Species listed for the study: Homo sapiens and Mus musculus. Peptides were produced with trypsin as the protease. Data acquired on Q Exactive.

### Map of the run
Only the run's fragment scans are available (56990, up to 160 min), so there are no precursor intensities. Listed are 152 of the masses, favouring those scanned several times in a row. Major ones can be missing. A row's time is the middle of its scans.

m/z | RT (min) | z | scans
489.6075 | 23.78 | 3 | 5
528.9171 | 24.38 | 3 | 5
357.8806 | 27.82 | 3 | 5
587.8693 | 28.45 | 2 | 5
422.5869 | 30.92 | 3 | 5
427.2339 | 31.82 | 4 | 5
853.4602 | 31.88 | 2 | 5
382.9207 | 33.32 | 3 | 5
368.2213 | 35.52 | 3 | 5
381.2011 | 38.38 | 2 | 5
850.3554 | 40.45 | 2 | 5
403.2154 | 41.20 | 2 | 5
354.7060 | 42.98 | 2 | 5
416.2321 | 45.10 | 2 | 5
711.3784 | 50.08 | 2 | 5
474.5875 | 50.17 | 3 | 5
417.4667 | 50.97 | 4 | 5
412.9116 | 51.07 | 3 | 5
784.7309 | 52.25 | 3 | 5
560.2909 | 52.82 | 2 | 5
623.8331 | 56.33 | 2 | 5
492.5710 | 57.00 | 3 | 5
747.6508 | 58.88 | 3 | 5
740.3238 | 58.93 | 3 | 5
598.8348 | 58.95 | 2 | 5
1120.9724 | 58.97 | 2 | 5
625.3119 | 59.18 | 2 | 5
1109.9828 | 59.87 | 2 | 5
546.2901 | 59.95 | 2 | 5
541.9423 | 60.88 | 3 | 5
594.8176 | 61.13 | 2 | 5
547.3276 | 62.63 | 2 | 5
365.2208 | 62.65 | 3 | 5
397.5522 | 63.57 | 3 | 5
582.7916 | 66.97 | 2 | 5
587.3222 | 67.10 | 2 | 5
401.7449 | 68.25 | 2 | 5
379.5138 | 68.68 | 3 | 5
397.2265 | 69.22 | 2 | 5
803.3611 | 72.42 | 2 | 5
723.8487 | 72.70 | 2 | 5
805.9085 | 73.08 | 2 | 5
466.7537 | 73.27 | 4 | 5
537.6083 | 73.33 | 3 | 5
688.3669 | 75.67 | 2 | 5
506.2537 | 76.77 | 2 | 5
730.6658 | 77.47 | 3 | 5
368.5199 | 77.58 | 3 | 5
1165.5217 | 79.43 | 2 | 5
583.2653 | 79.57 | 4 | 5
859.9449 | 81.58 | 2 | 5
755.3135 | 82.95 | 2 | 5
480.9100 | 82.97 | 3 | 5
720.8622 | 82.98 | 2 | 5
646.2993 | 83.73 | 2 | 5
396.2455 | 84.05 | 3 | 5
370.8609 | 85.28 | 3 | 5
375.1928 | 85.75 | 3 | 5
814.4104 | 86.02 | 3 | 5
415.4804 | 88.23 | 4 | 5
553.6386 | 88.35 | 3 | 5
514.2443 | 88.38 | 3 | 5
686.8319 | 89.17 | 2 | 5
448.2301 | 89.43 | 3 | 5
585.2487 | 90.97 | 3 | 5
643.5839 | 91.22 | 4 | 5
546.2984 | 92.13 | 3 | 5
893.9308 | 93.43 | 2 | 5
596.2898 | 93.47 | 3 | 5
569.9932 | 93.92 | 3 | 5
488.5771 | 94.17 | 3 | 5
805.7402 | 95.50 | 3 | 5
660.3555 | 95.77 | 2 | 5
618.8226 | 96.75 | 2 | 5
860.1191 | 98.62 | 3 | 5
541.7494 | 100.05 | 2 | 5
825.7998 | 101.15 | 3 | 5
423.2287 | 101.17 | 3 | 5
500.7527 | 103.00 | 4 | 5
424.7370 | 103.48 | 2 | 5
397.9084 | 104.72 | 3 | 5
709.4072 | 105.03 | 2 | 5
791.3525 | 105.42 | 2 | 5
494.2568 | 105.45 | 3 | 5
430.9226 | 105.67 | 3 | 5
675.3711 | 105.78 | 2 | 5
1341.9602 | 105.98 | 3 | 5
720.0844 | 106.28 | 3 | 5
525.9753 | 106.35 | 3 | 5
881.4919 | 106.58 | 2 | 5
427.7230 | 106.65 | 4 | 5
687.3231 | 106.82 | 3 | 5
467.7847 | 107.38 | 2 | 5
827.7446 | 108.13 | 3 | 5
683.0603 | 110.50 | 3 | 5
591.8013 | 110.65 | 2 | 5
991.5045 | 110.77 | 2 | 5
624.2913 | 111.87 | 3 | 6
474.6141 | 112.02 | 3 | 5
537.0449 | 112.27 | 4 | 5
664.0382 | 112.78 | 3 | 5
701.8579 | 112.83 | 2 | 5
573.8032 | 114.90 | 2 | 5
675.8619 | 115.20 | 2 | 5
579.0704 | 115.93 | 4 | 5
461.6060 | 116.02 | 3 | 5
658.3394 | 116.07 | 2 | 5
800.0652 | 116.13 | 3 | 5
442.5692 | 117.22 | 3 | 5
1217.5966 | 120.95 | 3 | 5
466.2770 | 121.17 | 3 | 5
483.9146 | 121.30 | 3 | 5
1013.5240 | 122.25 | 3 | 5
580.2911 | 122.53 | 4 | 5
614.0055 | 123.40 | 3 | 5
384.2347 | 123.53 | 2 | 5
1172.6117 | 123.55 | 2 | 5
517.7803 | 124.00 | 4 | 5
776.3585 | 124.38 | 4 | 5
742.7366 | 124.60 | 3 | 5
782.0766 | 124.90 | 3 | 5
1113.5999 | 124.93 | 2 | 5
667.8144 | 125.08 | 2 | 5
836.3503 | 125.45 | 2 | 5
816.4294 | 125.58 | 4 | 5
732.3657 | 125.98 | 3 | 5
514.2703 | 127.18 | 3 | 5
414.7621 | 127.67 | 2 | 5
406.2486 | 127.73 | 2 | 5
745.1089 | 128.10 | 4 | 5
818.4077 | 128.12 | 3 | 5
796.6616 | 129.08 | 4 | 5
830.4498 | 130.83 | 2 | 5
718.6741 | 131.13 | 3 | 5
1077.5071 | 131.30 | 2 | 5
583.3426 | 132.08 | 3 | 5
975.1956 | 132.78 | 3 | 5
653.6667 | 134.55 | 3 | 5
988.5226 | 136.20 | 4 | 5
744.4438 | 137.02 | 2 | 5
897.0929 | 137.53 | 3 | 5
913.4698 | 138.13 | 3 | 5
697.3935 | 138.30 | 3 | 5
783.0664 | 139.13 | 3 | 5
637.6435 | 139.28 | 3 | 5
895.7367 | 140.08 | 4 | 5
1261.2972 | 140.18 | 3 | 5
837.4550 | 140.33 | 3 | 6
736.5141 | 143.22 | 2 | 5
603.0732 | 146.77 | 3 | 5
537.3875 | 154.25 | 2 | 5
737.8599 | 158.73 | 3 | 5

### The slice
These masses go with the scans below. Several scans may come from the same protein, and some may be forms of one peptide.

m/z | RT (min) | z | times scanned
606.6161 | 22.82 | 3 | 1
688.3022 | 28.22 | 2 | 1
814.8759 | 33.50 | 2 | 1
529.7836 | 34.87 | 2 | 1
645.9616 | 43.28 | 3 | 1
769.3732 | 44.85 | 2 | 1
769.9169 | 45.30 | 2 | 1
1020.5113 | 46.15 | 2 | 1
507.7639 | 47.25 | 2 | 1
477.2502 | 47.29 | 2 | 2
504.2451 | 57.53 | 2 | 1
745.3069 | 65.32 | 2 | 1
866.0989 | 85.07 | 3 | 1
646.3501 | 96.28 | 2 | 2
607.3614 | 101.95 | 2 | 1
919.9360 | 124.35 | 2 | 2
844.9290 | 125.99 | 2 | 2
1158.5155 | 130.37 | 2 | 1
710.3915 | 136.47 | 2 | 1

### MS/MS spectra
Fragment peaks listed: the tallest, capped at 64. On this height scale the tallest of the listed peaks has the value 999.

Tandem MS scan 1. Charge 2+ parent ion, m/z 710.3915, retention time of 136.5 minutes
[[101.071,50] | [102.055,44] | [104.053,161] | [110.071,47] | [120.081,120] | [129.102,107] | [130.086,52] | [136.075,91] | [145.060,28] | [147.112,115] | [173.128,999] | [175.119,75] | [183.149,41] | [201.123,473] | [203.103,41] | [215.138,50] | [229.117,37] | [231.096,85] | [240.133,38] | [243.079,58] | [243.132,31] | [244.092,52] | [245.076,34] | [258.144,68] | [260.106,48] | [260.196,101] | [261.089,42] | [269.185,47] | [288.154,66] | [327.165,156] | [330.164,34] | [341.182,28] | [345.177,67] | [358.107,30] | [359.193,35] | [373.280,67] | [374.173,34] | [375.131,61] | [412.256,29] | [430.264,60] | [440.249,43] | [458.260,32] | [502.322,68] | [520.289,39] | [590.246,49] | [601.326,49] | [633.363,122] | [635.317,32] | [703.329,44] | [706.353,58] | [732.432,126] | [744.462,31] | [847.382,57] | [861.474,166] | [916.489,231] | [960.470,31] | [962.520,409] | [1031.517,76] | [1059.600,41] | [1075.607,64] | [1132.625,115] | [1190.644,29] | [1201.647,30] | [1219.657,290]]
Top candidate: SLSGLTEVMEILK, probability 0.99
Protein: Bridge-like lipid transfer protein family member 3A (BLTP3A, Q6BDS2)
Interpreted peaks:
173.128 a2
201.123 b2
962.520 y8
1219.657 y11
861.474 y7
104.053 immonium M
327.165 b4-H2O
732.432 y6
633.363 y5
147.112 y1
1132.625 y10
129.102 y1-H2O
260.196 y2
231.096 int TE
502.322 y4
258.144 int LSG
345.177 b4
373.280 y3
288.154 b3
1075.607 y9
430.264 a5
243.079 int ME-H2O
130.086 y1-NH3
215.138 int LT
601.326 y11-H2O 2+
102.055 immonium E
440.249 b5-H2O
261.089 int ME
203.103 int TE-CO
240.133 int LSG-H2O
229.117 int EV
359.193 int SGLT
330.164 int TEV
374.173 int MEI
458.260 b5
243.132 int EI
1201.647 y11-H2O
145.060 int SG

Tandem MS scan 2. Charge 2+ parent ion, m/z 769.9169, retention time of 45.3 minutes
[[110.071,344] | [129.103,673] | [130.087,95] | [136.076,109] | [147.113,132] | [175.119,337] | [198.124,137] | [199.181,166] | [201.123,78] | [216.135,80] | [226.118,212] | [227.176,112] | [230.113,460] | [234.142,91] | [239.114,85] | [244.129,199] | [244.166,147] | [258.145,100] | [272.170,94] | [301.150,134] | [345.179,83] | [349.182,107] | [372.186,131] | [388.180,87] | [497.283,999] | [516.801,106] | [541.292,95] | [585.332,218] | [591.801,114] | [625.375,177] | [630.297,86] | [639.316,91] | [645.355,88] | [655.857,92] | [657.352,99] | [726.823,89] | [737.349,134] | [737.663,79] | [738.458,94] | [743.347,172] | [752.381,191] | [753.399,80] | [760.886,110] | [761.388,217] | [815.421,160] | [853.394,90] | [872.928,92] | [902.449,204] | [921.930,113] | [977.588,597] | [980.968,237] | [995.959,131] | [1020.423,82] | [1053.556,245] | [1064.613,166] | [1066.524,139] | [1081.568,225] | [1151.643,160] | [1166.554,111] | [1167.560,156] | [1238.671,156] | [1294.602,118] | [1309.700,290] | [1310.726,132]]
Top candidate: TQASSSPAALKPPAGR, probability 0.99
Protein: Bridge-like lipid transfer protein family member 3A (BLTP3A, Q6BDS2)
Interpreted peaks:
497.283 y5
977.588 y10
230.113 b2
175.119 y1
1309.700 y14
761.388 precursor-NH3 2+
226.118 int PAG
625.375 y6
1064.613 y11
1151.643 y12
1238.671 y13
301.150 b3
738.458 y7
645.355 b14-H2O 2+
388.180 b4

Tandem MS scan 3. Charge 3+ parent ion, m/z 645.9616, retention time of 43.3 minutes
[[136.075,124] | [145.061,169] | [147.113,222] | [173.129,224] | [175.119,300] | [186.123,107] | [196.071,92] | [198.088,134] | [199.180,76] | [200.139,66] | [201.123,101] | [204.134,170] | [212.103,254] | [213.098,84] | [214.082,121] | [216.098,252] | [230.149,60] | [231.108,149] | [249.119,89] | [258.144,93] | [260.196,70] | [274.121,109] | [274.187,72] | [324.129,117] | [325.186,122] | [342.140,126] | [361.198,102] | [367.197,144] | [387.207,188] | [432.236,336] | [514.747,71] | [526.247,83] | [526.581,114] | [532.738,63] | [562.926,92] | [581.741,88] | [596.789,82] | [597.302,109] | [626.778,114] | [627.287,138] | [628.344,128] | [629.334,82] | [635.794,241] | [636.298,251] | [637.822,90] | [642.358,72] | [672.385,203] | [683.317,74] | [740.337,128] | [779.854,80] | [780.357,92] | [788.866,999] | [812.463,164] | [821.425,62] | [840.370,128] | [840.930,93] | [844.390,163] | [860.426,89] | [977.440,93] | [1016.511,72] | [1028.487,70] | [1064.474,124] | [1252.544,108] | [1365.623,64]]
Top candidate: GSSQPNLSTSHSEQEYGK, probability 0.99
Protein: Epsin-2 (EPN2, O95208)
Interpreted peaks:
788.866 y14 2+
147.113 y1
204.134 y2
145.061 b2
844.390 y15-NH3 2+
367.197 y3
840.370 y7
740.337 y13 2+
342.140 b4-H2O
1064.474 y9
136.075 immonium Y
325.186 int PNL
214.082 b3-H2O
626.778 y11 2+
1252.544 y11
186.123 y2-H2O
977.440 y8
780.357 y14-NH3 2+
779.854 y14-H2O 2+
683.317 y12 2+
1365.623 y12
532.738 y9 2+

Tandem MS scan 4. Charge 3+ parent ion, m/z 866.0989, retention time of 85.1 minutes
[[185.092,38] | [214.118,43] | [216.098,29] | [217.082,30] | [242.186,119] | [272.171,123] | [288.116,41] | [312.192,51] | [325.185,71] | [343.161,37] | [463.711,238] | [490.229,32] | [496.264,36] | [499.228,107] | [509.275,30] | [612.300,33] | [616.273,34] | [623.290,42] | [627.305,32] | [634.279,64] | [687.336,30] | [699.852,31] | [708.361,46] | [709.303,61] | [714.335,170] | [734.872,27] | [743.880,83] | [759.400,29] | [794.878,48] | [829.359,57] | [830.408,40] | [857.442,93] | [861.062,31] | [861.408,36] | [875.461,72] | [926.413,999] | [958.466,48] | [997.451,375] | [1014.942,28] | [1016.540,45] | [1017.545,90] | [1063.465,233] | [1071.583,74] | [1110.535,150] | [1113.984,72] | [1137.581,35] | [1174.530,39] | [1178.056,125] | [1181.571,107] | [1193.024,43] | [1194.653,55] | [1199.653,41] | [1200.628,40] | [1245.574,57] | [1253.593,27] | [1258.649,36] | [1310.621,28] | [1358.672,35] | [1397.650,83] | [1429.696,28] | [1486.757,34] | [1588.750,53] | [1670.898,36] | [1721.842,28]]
Top candidate: LKPSASFGSPVQSEALAPDSMSHPR, probability 0.99
Protein: Bridge-like lipid transfer protein family member 3A (BLTP3A, Q6BDS2)
Interpreted peaks:
926.413 y8
997.451 y9
463.711 y8 2+
714.335 y6
1110.535 y10
1178.056 y23 2+
272.171 y2
242.186 b2
499.228 y9 2+
1181.571 y11
1397.650 y13
743.880 b15 2+
1071.583 b11
875.461 b9
325.185 int PVQ
829.359 y7
708.361 b14 2+
288.116 int SEA
185.092 int PS
343.161 int PSAS
496.264 y4
1486.757 b15
612.300 int PVQSEA
627.305 y5
490.229 y9-H2O 2+
699.852 b14-NH3 2+
217.082 int SE
216.098 int QS
1310.621 y12
734.872 b15-H2O 2+

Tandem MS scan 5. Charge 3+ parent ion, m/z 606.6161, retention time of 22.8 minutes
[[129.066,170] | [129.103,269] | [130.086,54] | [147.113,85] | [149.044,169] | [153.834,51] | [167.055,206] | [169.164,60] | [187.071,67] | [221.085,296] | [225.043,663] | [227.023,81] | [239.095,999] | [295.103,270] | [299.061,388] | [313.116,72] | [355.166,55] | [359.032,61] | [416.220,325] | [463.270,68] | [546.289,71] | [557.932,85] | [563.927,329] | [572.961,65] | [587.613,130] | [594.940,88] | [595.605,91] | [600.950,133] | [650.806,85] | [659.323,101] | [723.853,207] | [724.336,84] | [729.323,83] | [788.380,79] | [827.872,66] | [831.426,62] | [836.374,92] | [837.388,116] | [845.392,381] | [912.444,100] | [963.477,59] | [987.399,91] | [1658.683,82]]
Top candidate: GAGGEENKEN[Deamidated]ERPSAGSK, probability 0.85 or GAGGEEN[Deamidated]KENERPSAGSK, probability 0.05
These differ only in where the modification sits.
Protein: Signal recognition particle subunit SRP68 (SRP68, Q9UHB9)
Interpreted peaks, assuming the first:
845.392 y16 2+
563.927 y16 3+
416.220 y8 2+
129.103 y1-H2O
723.853 y13 2+
129.066 b2
600.950 precursor-NH3 3+
659.323 y12 2+
836.374 b17 2+
987.399 b10
650.806 y12-NH3 2+
147.113 y1
788.380 y14 2+
546.289 y6
831.426 y8
130.086 y1-NH3

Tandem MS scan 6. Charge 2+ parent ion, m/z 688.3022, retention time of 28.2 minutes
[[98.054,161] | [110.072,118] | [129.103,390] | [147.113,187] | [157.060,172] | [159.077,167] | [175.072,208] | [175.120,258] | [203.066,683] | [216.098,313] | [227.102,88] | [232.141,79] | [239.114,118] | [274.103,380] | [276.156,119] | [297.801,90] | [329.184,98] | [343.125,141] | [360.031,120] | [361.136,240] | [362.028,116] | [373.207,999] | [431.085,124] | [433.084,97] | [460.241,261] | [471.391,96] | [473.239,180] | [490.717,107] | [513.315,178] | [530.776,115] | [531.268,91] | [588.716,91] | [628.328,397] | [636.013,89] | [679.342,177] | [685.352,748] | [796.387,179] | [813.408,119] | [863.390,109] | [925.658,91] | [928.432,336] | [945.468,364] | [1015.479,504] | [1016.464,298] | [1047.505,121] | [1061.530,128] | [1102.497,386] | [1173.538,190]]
Top candidate: SDASSDQGPASPEK, probability 0.99
Protein: Bridge-like lipid transfer protein family member 3A (BLTP3A, Q6BDS2)
Interpreted peaks:
373.207 y3
685.352 y7
203.066 b2
1015.479 y10
628.328 y6
129.103 y1-H2O
1102.497 y11
274.103 b3
928.432 y9
460.241 y4
361.136 b4
175.072 a2
1173.538 y12
147.113 y1
796.387 y8-NH3
159.077 int AS
343.125 b4-H2O
813.408 y8
276.156 y2
531.268 y5
227.102 int PE

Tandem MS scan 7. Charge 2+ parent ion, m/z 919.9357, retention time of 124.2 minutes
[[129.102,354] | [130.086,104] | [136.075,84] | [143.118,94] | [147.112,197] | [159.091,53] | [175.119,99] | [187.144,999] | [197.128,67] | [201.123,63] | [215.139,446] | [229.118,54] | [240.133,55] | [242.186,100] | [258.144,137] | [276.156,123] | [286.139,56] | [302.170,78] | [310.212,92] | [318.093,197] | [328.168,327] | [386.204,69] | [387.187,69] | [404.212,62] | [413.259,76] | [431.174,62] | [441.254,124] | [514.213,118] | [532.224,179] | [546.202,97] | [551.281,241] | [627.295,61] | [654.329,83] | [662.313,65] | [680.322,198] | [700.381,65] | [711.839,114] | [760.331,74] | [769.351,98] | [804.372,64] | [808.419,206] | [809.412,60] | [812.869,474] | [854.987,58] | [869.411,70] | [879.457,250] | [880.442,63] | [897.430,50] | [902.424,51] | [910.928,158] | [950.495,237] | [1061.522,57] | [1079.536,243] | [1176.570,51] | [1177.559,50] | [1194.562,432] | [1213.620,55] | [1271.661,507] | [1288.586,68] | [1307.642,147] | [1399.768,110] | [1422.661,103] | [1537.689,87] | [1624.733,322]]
Top candidate: TLSDDLDEAAKEFQEK, probability 0.99
Protein: RNA cytidine acetyltransferase (NAT10, Q9H0A0)
Interpreted peaks:
187.144 a2
812.869 y14 2+
215.139 b2
1194.562 y10
129.102 y1-H2O
1624.733 y14
879.457 y7
1079.536 y9
551.281 y4
950.495 y8
808.419 y6
680.322 y5
318.093 int SDD
147.112 y1
532.224 b5
910.928 precursor-H2O 2+
1307.642 y11
258.144 y2-H2O
276.156 y2
514.213 b5-H2O
711.839 y12 2+
130.086 y1-NH3
1422.661 y12
769.351 y13 2+
1537.689 y13
654.329 y11 2+
302.170 b3
760.331 b7
869.411 y15 2+
386.204 y3-H2O
387.187 y3-NH3
1288.586 b12
197.128 b2-H2O
662.313 y5-H2O
201.123 int LS
404.212 y3
431.174 int LSDD
627.295 b6-H2O
1061.522 y9-H2O
229.118 int DL

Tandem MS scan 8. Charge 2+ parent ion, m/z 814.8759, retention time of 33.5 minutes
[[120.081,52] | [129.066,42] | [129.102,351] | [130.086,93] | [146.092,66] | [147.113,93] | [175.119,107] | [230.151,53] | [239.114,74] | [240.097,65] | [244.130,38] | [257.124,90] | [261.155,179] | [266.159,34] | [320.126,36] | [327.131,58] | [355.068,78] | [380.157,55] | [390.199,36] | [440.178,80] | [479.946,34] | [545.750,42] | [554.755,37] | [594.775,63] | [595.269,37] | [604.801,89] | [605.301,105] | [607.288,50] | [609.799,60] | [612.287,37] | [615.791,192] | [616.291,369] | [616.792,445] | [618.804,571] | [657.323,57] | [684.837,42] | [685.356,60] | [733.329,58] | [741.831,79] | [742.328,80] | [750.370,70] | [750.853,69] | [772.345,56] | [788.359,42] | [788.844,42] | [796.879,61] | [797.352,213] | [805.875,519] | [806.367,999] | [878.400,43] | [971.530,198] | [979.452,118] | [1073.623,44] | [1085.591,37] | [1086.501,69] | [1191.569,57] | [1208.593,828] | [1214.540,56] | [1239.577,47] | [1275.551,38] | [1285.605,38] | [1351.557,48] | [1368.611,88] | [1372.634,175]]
Top candidate: not identified

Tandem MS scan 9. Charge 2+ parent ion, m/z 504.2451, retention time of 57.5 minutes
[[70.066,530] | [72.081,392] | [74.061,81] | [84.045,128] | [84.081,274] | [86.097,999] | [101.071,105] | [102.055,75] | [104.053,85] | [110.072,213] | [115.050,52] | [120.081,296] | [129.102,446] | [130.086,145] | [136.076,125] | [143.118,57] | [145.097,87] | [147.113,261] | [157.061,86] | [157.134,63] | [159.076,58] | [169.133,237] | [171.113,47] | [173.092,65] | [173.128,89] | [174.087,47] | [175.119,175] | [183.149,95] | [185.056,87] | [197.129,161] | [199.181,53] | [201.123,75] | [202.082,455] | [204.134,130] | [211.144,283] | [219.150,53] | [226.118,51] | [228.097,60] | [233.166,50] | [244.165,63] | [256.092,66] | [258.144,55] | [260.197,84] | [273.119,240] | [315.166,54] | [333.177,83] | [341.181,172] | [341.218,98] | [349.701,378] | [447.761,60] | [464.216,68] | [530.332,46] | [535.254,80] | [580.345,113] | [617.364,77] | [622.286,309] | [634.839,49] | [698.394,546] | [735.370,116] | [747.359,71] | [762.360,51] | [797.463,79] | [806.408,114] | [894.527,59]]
Top candidate: SNALSAMEGK, probability 0.99
Protein: Protein fantom (RPGRIP1L, Q68CZ1)
Interpreted peaks:
86.097 immonium L/I
202.082 b2
129.102 y1-H2O
622.286 y6
84.081 immonium K-NH3
147.113 y1
273.119 b3
130.086 y1-NH3
204.134 y2
84.045 immonium E-H2O
735.370 y7
806.408 y8
185.056 b2-NH3
104.053 immonium M
333.177 y3
535.254 y5
102.055 immonium E
464.216 y4
256.092 b3-NH3
315.166 y3-H2O
174.087 a2

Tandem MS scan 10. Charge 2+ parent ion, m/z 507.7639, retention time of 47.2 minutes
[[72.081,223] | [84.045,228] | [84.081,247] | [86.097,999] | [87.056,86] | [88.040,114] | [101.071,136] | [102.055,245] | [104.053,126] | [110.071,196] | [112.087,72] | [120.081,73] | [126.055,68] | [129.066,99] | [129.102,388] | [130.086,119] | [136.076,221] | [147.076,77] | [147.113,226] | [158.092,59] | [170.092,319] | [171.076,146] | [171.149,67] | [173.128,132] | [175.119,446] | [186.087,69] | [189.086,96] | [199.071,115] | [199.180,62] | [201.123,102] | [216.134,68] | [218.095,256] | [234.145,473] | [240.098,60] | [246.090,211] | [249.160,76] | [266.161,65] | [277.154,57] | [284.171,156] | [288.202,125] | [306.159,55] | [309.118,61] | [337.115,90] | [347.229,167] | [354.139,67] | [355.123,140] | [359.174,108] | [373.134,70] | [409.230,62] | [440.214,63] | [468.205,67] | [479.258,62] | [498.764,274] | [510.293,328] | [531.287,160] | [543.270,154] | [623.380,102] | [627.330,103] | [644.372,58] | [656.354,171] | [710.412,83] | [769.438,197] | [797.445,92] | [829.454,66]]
Top candidate: NMLIMQHK, probability 0.99
Protein: Protein fantom (RPGRIP1L, Q68CZ1)
Interpreted peaks:
86.097 immonium L/I
129.102 y1-H2O
498.764 precursor-H2O 2+
218.095 a2
84.081 immonium K-NH3
84.045 immonium Q-NH3
147.113 y1
246.090 b2
769.438 y6
110.071 immonium H
656.354 y5
284.171 y2
543.270 y4
101.071 immonium Q
104.053 immonium M
130.086 y1-NH3
359.174 b3
87.056 a1
266.161 y2-H2O

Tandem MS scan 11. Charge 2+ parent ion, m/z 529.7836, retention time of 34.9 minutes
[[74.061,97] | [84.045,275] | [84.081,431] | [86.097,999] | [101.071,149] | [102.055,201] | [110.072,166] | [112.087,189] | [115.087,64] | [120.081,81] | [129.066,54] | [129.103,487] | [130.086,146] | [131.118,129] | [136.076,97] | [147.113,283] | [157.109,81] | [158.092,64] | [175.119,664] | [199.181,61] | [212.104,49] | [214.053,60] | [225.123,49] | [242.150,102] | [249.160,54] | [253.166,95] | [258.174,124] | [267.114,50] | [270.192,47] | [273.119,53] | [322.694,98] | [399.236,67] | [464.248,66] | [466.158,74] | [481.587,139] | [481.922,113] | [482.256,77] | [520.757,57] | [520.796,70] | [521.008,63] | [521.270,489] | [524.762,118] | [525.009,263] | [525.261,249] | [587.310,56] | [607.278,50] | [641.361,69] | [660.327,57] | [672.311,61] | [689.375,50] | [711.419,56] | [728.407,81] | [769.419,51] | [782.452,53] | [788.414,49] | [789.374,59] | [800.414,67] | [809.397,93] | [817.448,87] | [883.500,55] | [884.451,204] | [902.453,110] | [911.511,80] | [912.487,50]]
Top candidate: RIEELQDR, probability 0.99
Protein: Protein fantom (RPGRIP1L, Q68CZ1)
Interpreted peaks:
86.097 immonium L/I
175.119 y1
521.270 precursor-NH3 2+
84.045 immonium E-H2O
884.451 b7
102.055 immonium E
112.087 immonium R-NH3
101.071 immonium Q
902.453 y7
253.166 b2-NH3
157.109 y1-H2O
641.361 b5
399.236 b3
158.092 y1-NH3
789.374 y6
660.327 y5
273.119 y2-NH3
769.419 b6
270.192 b2

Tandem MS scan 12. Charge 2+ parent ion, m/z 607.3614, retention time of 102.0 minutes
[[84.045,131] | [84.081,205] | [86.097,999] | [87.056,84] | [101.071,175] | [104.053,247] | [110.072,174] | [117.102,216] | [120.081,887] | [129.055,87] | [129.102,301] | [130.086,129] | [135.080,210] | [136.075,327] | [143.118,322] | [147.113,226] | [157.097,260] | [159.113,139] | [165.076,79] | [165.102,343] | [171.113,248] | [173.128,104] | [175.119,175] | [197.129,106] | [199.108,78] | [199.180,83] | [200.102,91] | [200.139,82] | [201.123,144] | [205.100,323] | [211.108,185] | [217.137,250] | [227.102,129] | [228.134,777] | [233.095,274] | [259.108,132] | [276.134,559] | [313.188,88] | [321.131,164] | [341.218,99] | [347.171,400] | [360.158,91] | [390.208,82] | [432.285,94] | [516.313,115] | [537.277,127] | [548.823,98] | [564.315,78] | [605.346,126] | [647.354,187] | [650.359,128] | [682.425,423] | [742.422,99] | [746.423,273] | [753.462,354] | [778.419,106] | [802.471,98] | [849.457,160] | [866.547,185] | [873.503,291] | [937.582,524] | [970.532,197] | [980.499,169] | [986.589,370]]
Top candidate: VQIAQLETALK, probability 0.99
Protein: Protein fantom (RPGRIP1L, Q68CZ1)
Interpreted peaks:
86.097 immonium L/I
228.134 b2
986.589 y9
129.102 y1-H2O
873.503 y8
147.113 y1
84.081 immonium K-NH3
211.108 b2-NH3
101.071 immonium Q
84.045 immonium E-H2O
130.086 y1-NH3
341.218 b3
802.471 y7
548.823 y10-H2O 2+
432.285 y4
313.188 int QIA
200.139 a2

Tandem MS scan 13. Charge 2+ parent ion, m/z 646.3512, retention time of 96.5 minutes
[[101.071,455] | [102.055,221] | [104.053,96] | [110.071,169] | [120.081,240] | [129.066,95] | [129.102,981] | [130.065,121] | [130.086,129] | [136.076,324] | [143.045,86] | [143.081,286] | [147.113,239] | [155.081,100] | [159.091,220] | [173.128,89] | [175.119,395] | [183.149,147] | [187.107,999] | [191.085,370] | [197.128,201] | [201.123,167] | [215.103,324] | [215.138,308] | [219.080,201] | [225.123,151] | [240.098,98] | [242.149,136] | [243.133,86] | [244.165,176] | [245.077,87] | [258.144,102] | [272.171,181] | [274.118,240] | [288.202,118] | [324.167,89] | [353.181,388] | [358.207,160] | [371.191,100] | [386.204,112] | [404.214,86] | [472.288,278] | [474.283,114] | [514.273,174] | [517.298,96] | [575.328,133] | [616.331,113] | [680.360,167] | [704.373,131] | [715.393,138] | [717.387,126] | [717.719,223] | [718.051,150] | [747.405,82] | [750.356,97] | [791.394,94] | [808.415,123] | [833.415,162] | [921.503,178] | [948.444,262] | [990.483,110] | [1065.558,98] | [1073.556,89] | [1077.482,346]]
Top candidate: ELQLQYLEQK, probability 0.99
Protein: Protein fantom (RPGRIP1L, Q68CZ1)
Interpreted peaks:
129.102 y1-H2O
101.071 immonium Q
353.181 b3-H2O
136.076 immonium Y
215.138 a2
147.113 y1
102.055 a1
921.503 y7
680.360 y5
225.123 b2-H2O
130.086 y1-NH3
808.415 y6
386.204 y3-H2O
258.144 y2-NH3
371.191 b3
517.298 y4
791.394 y6-NH3
404.214 y3
243.133 b2

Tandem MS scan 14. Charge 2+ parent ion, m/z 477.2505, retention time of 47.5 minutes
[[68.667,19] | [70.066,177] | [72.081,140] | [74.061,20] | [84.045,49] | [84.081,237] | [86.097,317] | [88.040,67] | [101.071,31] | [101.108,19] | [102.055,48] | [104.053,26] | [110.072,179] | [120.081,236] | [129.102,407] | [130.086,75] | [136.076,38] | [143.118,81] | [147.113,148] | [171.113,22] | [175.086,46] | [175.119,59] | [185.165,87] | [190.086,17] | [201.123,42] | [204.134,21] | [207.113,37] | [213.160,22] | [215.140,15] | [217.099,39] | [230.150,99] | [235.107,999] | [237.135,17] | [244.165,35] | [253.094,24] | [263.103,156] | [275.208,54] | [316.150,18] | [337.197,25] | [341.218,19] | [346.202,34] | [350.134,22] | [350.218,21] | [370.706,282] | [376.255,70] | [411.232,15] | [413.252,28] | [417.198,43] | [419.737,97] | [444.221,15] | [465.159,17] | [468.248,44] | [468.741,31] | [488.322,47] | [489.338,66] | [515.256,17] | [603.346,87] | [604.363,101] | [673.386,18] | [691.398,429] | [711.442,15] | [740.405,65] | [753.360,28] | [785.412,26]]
Top candidate: DFSDITKK, probability 0.99
Protein: Nucleolar RNA helicase 2 (DDX21, Q9NR30)
Interpreted peaks:
235.107 a2
691.398 y6
129.102 y1-H2O
86.097 immonium L/I
84.081 immonium K-NH3
120.081 immonium F
263.103 b2
147.113 y1
604.363 y5
230.150 int TK
419.737 y7 2+
130.086 y1-NH3
376.255 y3
88.040 a1
489.338 y4
275.208 y2
468.248 precursor-H2O 2+
417.198 int SDIT
346.202 y6 2+
468.741 precursor-NH3 2+
337.197 y6-H2O 2+
350.134 b3
74.061 immonium T
101.108 immonium K
316.150 int SDI
673.386 y6-H2O
465.159 b4
215.140 int IT

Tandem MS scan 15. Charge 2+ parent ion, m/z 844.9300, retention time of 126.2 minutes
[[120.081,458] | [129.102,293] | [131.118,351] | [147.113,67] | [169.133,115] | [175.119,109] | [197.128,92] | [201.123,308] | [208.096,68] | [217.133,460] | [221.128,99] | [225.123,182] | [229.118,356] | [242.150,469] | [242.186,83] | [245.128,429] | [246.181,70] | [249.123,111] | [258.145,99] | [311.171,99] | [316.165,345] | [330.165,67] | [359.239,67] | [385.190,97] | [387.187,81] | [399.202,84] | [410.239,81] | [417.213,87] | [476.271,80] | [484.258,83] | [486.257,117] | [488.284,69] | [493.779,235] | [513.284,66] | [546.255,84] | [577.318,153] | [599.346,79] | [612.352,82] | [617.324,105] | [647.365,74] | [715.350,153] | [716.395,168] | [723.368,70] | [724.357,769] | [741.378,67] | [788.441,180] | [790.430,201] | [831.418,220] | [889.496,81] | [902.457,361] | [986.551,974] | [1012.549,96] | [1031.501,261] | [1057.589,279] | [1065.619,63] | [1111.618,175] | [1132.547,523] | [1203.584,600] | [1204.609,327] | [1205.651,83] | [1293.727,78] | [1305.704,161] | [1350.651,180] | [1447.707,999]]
Top candidate: LQPFATEADVEEALR, probability 0.99
Protein: DNA replication licensing factor MCM5 (MCM5, P33992)
Interpreted peaks:
1447.707 y13
724.357 y13 2+
1203.584 y11
1132.547 y10
242.150 b2
217.133 int PF-CO
120.081 immonium F
245.128 int PF
902.457 y8
229.118 int VE
316.165 int PFA
201.123 int VE-CO
1031.501 y9
831.418 y7
225.123 b2-NH3
1350.651 y12
716.395 y6
715.350 y13-H2O 2+
175.119 y1
617.324 y5
417.213 int PFAT
546.255 int PFATE
488.284 y4
359.239 y3

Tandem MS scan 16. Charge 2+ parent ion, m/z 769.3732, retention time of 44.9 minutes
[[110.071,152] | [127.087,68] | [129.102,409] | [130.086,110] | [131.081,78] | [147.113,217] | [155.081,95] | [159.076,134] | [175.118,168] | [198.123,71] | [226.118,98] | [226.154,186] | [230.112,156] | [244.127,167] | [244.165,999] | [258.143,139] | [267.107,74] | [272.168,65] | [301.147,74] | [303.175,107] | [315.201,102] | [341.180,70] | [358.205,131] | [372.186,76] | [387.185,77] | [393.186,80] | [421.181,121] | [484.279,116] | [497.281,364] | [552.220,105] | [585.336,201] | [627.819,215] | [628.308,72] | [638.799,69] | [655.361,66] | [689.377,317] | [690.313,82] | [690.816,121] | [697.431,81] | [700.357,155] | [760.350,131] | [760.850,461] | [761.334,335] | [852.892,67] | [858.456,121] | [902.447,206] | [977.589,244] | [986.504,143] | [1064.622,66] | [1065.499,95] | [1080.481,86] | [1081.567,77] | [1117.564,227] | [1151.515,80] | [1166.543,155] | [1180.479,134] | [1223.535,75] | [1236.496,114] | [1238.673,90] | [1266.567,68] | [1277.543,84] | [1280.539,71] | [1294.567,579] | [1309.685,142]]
Top candidate: GPEHMQSLSQQAPK, probability 0.99
Protein: Protein fantom (RPGRIP1L, Q68CZ1)
Interpreted peaks:
244.165 y2
1294.567 b12
760.850 precursor-NH3 2+
129.102 y1-H2O
1117.564 y10
147.113 y1
627.819 y11 2+
226.154 y2-H2O
110.071 immonium H
858.456 y8
421.181 b4
130.086 y1-NH3
552.220 b5
315.201 y3
155.081 b2
1277.543 b12-NH3
393.186 a4
1223.535 b11
638.799 b12-H2O 2+
127.087 a2
Apparently also in the isolation window: TQASSSPAALKPPAGR (2+, m/z 769.92): y1 175.118, b2 230.112, b3 301.147, y3 303.175, y5 497.281, y10 977.589, y11 1064.622, y13 1238.673

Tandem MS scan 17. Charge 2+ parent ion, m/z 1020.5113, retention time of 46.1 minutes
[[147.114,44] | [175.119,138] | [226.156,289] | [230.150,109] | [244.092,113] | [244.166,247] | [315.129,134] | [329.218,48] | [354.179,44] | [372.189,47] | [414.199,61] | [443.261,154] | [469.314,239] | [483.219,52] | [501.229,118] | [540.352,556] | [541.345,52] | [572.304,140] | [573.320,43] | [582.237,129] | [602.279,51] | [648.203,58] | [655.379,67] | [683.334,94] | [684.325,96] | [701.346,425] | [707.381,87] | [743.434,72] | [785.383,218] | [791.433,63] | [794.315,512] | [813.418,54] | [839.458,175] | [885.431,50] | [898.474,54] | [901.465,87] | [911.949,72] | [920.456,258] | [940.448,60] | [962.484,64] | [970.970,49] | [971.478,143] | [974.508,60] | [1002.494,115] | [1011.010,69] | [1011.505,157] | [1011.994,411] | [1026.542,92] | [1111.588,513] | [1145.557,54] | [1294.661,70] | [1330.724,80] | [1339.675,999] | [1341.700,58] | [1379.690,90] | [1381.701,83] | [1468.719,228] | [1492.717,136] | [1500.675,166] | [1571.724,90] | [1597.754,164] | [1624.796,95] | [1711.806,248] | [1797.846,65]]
Top candidate: VTKNEEPSEEEIDAPKPK, probability 0.99
Protein: Nucleolar RNA helicase 2 (DDX21, Q9NR30)
Interpreted peaks:
1339.675 y12
540.352 y5
701.346 b6
1011.994 precursor-NH3 2+
226.156 y2-H2O
920.456 y16 2+
1711.806 y15
244.166 y2
469.314 y4
1468.719 y13
1500.675 b13
1597.754 y14
1011.505 precursor-H2O 2+
443.261 b4
572.304 b5
501.229 int KNEE
244.092 int NE
230.150 int TK
684.325 b6-NH3
683.334 b6-H2O
1026.542 y9
1571.724 b14
655.379 y6
885.431 b8
970.970 y17 2+
329.218 b3
372.189 int KNE
147.114 y1
354.179 int KNE-H2O

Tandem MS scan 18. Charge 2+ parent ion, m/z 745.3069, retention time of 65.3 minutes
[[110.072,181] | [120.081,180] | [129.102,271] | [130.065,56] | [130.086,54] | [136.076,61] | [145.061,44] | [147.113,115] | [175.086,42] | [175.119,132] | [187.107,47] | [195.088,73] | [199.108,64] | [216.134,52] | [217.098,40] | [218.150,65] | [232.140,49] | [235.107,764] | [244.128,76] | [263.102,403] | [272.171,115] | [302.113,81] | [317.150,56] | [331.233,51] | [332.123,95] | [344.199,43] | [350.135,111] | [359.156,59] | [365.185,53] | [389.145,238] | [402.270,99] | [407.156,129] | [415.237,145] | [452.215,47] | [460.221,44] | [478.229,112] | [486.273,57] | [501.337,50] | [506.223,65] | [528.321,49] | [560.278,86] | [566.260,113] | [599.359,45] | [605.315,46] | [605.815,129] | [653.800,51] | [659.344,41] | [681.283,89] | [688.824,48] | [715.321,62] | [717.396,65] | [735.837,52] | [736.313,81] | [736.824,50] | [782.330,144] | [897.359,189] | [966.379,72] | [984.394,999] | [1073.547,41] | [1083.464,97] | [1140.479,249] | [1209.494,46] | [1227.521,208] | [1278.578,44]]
Top candidate: DFSGVSDTDNSSMK, probability 0.99
Protein: BLOC-2 complex member HPS5 (HPS5, Q9UPZ3)
Interpreted peaks:
984.394 y9
235.107 a2
263.102 b2
129.102 y1-H2O
1140.479 y11
389.145 b4-H2O
1227.521 y12
897.359 y8
120.081 immonium F
782.330 y7
407.156 b4
147.113 y1
566.260 y5
478.229 a5
350.135 b3
1083.464 y10
332.123 b3-H2O
681.283 y6
736.313 precursor-H2O 2+
244.128 int SGV
966.379 y9-H2O
506.223 b5
359.156 int GVSD
130.086 y1-NH3
365.185 y3
187.107 int VS
452.215 y4
1209.494 y12-H2O
145.061 int SG

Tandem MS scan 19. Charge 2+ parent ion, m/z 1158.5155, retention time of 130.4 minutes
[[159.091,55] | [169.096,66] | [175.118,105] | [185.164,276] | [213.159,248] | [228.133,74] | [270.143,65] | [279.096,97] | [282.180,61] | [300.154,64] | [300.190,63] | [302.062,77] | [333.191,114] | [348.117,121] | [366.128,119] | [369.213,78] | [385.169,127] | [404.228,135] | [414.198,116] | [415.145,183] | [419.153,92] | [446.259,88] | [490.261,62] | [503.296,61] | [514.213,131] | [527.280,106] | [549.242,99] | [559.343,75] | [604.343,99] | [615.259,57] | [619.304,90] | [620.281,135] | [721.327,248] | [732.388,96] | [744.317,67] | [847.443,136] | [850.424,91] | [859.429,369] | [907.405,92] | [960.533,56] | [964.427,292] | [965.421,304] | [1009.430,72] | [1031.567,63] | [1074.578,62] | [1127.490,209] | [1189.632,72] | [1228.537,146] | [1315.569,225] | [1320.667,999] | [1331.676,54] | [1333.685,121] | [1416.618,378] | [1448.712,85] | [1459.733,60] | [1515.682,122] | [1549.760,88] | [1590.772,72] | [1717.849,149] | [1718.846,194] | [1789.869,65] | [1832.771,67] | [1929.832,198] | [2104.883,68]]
Top candidate: no reliable match

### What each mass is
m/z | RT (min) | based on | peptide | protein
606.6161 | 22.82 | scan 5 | GAGGEENKEN[Deamidated]ERPSAGSK (site uncertain) | SRP68
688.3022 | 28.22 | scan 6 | SDASSDQGPASPEK | BLTP3A
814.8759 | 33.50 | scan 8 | unassigned | -
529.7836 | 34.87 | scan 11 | RIEELQDR | RPGRIP1L
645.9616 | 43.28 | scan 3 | GSSQPNLSTSHSEQEYGK | EPN2
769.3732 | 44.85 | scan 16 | GPEHMQSLSQQAPK | RPGRIP1L
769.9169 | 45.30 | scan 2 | TQASSSPAALKPPAGR | BLTP3A
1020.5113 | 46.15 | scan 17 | VTKNEEPSEEEIDAPKPK | DDX21
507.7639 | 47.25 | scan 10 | NMLIMQHK | RPGRIP1L
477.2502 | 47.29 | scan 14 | DFSDITKK | DDX21
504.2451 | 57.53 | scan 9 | SNALSAMEGK | RPGRIP1L
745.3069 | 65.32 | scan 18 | DFSGVSDTDNSSMK | HPS5
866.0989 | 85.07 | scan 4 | LKPSASFGSPVQSEALAPDSMSHPR | BLTP3A
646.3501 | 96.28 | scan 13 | ELQLQYLEQK | RPGRIP1L
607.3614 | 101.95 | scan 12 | VQIAQLETALK | RPGRIP1L
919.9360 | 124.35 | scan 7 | TLSDDLDEAAKEFQEK | NAT10
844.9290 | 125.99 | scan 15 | LQPFATEADVEEALR | MCM5
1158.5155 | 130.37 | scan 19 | unassigned | -
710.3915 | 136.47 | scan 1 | SLSGLTEVMEILK | BLTP3A

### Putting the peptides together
- Scans 1, 2, 4 and 6: 4 peptides of Bridge-like lipid transfer protein family member 3A (BLTP3A, Q6BDS2). These scans cover residues 750-774, 783-795, 918-931 and 983-998 of its 1440 residues.
- Scans 9, 10, 11, 12, 13 and 16: 6 peptides of Protein fantom (RPGRIP1L, Q68CZ1). These scans cover residues 279-288, 340-347, 387-397, 426-435, 514-521 and 762-775 of its 1315 residues.
- Scans 14 and 17: 2 peptides of Nucleolar RNA helicase 2 (DDX21, Q9NR30). These scans cover residues 114-131 and 279-286 of its 783 residues.